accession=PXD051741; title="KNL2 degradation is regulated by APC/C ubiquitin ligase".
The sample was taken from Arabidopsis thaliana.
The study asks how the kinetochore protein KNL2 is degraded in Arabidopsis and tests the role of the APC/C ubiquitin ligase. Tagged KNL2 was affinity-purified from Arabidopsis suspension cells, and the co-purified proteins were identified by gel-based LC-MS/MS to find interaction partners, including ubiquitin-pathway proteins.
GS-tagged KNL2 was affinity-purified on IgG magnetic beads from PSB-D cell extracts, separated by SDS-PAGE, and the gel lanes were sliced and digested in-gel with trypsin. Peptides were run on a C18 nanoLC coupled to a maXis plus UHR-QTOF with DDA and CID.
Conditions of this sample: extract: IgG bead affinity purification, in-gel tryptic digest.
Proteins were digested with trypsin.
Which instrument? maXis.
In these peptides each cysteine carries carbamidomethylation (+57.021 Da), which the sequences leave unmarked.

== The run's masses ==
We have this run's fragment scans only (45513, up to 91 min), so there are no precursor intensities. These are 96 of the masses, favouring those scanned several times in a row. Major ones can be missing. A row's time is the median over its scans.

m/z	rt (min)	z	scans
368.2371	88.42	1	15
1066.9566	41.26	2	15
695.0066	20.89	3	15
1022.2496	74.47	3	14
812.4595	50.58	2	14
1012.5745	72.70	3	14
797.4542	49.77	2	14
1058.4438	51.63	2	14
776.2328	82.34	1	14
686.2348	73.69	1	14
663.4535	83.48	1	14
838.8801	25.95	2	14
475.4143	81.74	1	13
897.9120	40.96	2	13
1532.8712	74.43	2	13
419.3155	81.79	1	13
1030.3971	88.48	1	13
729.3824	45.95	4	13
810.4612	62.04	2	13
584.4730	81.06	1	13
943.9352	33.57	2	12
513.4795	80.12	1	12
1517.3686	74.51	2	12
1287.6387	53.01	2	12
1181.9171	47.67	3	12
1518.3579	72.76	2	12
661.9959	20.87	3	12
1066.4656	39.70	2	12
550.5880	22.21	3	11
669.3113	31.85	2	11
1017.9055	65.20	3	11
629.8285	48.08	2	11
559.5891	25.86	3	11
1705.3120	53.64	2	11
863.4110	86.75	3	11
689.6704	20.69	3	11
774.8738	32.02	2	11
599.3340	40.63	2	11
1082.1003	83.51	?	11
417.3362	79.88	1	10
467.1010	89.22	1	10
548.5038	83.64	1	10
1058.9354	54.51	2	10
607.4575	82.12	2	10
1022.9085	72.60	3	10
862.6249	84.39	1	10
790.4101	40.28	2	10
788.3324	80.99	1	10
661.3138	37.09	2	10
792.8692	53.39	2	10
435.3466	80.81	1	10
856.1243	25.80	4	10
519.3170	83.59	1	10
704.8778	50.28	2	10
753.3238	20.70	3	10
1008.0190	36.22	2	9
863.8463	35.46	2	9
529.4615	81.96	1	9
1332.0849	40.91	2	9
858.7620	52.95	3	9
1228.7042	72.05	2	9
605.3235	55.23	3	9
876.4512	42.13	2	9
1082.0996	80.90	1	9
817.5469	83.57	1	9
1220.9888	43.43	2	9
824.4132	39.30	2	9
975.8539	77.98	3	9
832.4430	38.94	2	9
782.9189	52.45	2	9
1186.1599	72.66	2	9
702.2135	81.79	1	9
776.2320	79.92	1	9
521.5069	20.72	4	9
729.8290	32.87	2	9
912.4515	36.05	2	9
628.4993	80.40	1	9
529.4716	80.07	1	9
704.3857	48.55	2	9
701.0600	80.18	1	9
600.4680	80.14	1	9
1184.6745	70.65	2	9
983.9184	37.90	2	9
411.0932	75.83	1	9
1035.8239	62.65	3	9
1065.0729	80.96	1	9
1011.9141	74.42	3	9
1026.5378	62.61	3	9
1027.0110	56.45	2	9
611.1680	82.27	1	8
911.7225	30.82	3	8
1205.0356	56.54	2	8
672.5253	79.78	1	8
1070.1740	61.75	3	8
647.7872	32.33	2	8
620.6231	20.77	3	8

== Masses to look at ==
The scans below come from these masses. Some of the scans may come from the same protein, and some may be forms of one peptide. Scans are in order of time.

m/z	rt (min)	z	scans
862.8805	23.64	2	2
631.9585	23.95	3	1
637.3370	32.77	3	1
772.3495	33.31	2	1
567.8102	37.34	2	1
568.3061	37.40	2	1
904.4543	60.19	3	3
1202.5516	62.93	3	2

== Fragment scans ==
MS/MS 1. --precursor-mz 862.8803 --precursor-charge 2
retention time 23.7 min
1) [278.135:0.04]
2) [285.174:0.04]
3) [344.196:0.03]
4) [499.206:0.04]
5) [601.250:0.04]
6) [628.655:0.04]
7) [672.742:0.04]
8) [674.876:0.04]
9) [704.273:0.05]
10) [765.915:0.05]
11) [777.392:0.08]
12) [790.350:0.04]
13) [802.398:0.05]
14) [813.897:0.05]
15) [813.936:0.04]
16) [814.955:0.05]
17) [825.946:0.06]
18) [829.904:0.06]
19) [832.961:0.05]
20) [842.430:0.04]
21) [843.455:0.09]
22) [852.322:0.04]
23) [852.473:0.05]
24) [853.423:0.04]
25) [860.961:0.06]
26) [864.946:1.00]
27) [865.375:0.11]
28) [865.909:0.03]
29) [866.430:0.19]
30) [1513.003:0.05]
Best candidate: no peptide assigned

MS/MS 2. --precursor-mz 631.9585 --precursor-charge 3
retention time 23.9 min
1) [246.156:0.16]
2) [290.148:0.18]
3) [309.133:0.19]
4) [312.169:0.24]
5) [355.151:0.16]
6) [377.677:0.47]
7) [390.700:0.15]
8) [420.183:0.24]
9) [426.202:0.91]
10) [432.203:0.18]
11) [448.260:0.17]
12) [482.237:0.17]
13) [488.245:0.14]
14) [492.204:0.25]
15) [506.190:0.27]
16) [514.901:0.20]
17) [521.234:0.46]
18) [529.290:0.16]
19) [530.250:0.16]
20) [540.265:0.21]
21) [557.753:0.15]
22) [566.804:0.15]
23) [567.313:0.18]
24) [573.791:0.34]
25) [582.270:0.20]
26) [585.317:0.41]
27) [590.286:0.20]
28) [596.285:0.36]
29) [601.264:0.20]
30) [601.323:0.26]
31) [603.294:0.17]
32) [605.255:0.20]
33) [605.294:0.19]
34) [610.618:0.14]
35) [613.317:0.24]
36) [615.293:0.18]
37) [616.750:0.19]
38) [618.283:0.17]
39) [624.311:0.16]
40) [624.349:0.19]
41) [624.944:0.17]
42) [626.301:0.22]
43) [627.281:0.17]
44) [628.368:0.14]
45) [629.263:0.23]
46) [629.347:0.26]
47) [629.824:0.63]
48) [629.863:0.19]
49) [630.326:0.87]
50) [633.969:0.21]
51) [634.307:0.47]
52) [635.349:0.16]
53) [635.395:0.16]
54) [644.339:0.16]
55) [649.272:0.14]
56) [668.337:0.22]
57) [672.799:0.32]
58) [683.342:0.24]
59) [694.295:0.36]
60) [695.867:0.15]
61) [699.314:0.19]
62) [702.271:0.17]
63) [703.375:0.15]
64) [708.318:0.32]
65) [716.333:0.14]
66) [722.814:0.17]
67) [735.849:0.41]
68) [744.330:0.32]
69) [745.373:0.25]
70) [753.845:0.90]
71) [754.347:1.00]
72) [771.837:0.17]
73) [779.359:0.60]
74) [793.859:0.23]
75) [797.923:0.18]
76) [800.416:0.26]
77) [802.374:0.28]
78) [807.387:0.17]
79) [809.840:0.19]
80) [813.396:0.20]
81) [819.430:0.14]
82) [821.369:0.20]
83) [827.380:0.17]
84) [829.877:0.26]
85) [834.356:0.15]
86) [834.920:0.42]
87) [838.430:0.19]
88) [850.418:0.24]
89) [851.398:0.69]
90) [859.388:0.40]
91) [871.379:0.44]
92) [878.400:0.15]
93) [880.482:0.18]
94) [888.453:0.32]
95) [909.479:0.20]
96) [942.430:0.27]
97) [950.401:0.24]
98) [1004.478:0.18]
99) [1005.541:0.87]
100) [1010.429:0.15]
Best candidate: KSESEFYATPPHTEDR - 90%
Source protein: GYF domain-containing protein (At1g24300, F4I983)
Labelled peaks:
ion	m/z
y2	290.148
y6++	377.677
y7++	426.202
b4	432.203
b6	708.318
y6	754.347
b14-H2O++	793.859
y7	851.398
b7	871.379

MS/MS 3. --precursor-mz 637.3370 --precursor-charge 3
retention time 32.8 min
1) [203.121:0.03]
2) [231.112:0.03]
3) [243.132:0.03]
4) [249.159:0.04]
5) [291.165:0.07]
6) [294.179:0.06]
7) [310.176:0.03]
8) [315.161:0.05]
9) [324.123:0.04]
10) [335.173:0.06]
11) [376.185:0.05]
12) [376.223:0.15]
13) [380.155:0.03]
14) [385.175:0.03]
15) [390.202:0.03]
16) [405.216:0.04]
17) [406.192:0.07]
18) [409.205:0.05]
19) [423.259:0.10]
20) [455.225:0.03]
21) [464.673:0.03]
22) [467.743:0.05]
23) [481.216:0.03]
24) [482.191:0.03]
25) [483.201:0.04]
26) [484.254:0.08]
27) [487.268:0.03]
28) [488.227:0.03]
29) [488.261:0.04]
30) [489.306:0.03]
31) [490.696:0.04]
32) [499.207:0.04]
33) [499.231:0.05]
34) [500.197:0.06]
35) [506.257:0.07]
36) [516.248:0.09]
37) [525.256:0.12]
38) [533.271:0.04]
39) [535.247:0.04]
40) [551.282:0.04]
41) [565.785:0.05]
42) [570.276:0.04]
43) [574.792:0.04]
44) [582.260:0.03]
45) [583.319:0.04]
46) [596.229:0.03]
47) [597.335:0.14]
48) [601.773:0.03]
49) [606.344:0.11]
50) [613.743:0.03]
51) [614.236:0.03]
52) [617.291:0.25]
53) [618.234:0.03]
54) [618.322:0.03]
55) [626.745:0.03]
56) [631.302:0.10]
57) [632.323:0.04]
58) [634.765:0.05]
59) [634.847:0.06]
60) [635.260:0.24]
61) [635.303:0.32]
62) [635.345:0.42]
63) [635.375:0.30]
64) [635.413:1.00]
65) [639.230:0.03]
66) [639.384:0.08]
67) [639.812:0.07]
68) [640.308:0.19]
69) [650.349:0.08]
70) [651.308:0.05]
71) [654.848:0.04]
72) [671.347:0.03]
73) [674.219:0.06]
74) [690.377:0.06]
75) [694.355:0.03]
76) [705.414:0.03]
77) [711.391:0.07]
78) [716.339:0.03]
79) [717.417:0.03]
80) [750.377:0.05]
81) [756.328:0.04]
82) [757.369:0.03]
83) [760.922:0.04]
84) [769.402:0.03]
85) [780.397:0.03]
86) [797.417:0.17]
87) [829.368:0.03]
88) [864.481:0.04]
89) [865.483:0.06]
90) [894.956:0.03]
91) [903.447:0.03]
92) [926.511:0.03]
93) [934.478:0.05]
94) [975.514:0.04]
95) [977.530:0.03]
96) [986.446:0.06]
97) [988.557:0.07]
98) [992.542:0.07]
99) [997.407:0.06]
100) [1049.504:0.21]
Best candidate: TSNSVLDPAVHVQINSTK - 90%
Source protein: Acyl-CoA-binding domain-containing protein 5 (ACBP5, Q8RWD9)
Labelled peaks:
ion	m/z
y11++	597.335
y12++	654.848
y6	690.377
y13++	711.391
y14++	760.922
y8	926.511

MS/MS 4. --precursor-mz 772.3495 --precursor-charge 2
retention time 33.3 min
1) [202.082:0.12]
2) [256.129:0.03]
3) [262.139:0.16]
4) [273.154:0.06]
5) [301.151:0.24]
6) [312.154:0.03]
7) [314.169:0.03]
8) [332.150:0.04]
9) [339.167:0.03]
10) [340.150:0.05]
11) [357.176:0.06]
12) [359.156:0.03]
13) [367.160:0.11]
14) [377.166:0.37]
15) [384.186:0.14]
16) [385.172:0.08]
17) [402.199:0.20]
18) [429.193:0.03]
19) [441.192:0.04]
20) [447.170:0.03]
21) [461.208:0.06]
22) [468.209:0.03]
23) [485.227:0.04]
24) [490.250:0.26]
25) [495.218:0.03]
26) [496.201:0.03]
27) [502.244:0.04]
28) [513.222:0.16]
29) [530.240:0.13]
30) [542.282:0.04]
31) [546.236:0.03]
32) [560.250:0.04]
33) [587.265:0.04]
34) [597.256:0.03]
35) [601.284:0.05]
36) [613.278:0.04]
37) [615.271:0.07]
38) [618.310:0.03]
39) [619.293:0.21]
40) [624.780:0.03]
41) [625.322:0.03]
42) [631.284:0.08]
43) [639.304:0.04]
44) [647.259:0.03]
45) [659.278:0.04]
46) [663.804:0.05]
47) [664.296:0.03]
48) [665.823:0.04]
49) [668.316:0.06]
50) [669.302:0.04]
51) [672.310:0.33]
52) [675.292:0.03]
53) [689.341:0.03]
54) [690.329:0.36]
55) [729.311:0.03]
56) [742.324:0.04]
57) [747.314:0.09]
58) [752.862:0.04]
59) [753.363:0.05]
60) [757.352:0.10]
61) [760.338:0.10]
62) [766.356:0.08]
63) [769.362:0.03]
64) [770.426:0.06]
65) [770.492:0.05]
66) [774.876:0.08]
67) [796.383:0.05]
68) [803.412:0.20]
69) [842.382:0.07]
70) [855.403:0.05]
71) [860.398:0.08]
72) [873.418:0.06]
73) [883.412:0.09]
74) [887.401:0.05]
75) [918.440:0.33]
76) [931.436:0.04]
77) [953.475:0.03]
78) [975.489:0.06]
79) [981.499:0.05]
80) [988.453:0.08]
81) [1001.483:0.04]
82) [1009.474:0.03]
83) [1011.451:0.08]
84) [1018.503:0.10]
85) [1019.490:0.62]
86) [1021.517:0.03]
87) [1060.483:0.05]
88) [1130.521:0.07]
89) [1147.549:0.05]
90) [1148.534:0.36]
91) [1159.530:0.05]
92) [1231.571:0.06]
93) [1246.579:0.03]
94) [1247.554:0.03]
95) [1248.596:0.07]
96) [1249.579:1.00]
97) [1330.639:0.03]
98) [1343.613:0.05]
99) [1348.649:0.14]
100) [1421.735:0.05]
Best candidate: AEPSFESGASFGETK - 90%
Source protein: Acyl-CoA-binding domain-containing protein 5 (ACBP5, Q8RWD9)
Labelled peaks:
ion	m/z
a4	357.176
b4-H2O	367.160
b4	385.172
y12-NH3++	615.271
y13-NH3++	663.804
y13++	672.310
y8	796.383
y9	883.412
y11	1159.530
y13	1343.613

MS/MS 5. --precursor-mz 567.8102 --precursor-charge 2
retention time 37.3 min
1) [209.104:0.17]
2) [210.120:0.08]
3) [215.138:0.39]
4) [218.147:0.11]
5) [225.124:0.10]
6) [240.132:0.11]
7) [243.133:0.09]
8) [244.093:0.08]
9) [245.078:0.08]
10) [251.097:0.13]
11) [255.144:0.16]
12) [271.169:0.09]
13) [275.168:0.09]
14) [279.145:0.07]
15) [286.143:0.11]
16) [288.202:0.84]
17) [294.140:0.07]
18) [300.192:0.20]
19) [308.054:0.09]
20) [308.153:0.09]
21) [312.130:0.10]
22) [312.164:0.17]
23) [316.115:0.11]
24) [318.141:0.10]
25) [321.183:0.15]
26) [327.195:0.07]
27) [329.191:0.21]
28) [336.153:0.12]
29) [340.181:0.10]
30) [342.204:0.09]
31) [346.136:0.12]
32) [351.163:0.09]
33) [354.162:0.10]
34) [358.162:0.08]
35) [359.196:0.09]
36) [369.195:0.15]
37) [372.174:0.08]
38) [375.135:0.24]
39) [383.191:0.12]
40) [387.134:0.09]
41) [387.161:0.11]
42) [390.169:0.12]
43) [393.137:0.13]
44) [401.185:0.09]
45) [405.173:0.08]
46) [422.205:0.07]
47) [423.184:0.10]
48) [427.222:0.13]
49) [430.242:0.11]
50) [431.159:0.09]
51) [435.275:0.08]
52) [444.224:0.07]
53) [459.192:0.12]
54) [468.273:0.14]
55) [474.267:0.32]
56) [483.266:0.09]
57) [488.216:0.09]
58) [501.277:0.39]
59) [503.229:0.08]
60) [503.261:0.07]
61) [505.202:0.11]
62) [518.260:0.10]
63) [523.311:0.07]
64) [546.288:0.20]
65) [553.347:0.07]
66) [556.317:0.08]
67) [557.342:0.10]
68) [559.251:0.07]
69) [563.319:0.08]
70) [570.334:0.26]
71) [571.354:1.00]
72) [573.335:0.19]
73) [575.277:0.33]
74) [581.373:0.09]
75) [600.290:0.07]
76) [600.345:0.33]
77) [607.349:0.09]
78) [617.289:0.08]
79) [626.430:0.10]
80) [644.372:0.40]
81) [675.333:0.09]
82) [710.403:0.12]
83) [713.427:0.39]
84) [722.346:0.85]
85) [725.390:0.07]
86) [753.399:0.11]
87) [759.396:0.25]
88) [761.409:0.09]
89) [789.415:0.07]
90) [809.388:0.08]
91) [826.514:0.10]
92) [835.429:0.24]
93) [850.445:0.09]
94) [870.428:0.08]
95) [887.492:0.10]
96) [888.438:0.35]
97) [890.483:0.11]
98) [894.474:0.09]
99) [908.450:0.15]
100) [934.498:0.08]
Best candidate: SLVIFGGQDAK - 90%
Source protein: Acyl-CoA-binding domain-containing protein 5 (ACBP5, Q8RWD9)
Labelled peaks:
ion	m/z
y2	218.147
b3	300.192
y5	518.260
y6	575.277
y7	722.346
y8	835.429
y9	934.498

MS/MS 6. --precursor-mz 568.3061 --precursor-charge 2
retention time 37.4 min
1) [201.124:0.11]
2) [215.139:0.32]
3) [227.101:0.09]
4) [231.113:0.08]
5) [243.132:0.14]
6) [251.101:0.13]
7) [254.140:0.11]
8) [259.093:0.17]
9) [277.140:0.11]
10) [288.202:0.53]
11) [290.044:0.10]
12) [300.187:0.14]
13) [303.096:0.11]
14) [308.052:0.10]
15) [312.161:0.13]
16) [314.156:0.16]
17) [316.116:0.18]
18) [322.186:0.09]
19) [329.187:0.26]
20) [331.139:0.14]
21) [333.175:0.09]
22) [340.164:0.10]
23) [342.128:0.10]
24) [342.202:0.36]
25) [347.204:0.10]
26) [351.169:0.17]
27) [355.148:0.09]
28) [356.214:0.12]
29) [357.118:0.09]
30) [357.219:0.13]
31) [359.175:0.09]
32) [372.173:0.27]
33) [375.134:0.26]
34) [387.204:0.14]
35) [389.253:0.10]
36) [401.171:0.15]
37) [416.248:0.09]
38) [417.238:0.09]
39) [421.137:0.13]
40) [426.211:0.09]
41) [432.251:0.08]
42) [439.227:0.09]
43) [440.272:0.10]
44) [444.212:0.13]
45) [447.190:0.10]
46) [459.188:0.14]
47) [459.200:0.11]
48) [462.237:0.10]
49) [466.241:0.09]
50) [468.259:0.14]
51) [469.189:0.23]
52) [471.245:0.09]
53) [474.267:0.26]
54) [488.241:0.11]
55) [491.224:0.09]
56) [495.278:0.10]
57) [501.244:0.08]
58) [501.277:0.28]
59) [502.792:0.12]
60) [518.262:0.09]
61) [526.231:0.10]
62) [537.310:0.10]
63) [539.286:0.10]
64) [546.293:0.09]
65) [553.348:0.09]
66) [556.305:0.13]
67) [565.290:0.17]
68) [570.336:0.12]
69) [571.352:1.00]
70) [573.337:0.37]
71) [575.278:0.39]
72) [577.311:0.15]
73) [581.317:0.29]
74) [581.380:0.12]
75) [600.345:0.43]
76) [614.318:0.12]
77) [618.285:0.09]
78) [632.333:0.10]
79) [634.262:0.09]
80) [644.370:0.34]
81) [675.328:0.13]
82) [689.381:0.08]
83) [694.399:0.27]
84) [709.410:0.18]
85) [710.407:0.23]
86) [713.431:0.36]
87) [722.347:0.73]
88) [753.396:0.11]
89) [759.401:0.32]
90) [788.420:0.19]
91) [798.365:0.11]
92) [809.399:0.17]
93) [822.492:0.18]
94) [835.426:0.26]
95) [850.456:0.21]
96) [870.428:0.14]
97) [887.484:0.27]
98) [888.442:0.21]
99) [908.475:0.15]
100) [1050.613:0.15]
Best candidate: SLVIFGGQDAK picked at isotope +1 - 70%; alternatively something unlisted - 30%
Source protein: Acyl-CoA-binding domain-containing protein 5 (ACBP5, Q8RWD9), if the peptide is right
Labelled peaks:
ion	m/z
b2	201.124
b3	300.187
y3	333.175
y4-NH3	444.212
y5	518.262
y6	575.278
y7	722.347
y8	835.426

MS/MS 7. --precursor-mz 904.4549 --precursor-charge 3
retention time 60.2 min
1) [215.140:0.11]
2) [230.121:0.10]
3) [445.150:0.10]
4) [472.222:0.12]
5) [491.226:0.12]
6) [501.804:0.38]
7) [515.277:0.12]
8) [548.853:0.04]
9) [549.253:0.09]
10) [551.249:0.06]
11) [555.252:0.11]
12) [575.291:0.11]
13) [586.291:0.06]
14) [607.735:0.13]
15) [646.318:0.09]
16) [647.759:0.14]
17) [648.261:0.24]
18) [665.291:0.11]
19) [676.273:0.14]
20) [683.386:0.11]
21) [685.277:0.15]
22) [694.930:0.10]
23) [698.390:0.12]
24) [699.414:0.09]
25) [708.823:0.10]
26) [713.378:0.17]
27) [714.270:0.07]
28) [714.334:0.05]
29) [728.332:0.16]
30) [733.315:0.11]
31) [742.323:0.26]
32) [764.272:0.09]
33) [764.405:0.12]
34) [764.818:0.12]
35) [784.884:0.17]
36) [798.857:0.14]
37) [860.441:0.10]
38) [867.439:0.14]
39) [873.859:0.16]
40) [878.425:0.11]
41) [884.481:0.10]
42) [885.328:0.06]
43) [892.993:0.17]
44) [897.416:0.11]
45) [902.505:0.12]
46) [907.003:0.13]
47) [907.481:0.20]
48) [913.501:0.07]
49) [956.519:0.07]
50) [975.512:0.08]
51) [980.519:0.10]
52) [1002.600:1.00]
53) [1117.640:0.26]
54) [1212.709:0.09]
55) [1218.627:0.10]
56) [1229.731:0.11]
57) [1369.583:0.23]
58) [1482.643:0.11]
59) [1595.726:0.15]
Best candidate: EDHGQESSLDDVGLLNPIELVLYR - 60%; alternatively something unlisted - 40%
Source protein: Aberrant root formation protein 4 (ALF4, Q84VX3), if the peptide is right
Labelled peaks:
ion	m/z
y8++	501.804
b12-H2O++	647.759
b12-NH3++	648.261
b13-H2O++	676.273
b13++	685.277
b14-NH3++	733.315
y17-NH3++	956.519
y8	1002.600
y10-NH3	1212.709
y10	1229.731
b14	1482.643
b15	1595.726

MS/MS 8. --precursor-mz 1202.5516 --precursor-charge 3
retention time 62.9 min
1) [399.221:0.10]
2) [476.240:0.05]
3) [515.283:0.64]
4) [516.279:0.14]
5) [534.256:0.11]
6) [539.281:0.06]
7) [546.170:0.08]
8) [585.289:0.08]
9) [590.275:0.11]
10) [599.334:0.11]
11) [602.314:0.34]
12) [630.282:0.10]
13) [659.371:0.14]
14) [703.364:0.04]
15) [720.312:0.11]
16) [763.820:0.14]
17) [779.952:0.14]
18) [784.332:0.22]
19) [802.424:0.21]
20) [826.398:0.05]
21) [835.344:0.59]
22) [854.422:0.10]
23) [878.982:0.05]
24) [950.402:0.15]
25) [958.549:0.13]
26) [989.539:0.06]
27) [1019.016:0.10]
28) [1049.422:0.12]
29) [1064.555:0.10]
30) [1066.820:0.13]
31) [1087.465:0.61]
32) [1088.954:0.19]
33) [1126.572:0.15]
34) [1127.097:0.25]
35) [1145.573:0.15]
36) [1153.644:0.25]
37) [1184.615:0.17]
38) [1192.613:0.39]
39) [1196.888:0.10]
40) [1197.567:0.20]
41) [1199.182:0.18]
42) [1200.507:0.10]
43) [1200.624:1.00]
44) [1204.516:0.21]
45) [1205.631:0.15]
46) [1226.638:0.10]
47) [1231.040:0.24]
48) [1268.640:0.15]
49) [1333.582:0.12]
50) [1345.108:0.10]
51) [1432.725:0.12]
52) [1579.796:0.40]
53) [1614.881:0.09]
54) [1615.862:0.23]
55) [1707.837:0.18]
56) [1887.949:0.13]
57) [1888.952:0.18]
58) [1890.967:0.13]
Best candidate: TSSVTNIVDDLSSIFGASASQSGGFQDVDGETEER - 90%
Source protein: Auxilin-related protein 1 (AUXI1, Q9SU08)
Labelled peaks:
ion	m/z
b5	476.240
y4	534.256
b6	590.275
b7	703.364
y6	720.312
b8	802.424
y7	835.344
y9	1049.422
y21++	1087.465
b11	1145.573
precursor-NH3+++	1196.888
y24++	1231.040
y26++	1345.108
b14	1432.725
b15	1579.796
b17	1707.837

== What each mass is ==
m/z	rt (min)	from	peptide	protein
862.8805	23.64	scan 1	unknown	-
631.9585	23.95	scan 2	KSESEFYATPPHTEDR	GYF domain-containing protein (F4I983)
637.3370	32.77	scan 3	TSNSVLDPAVHVQINSTK	ACBP5
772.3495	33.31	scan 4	AEPSFESGASFGETK	ACBP5
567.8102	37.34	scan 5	SLVIFGGQDAK	ACBP5
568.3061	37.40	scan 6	SLVIFGGQDAK picked at isotope +1 (uncertain)	ACBP5, if the peptide is right
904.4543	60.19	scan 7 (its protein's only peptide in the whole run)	EDHGQESSLDDVGLLNPIELVLYR (uncertain)	ALF4, if the peptide is right (rests on one peptide)
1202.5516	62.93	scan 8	TSSVTNIVDDLSSIFGASASQSGGFQDVDGETEER	AUXI1

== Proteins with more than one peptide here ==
- Scans 3, 4 and 5: 3 peptides of Acyl-CoA-binding domain-containing protein 5 (ACBP5, Q8RWD9). These scans cover residues 109-141 and 307-317 of its 648 residues. Scan 6 may belong here too.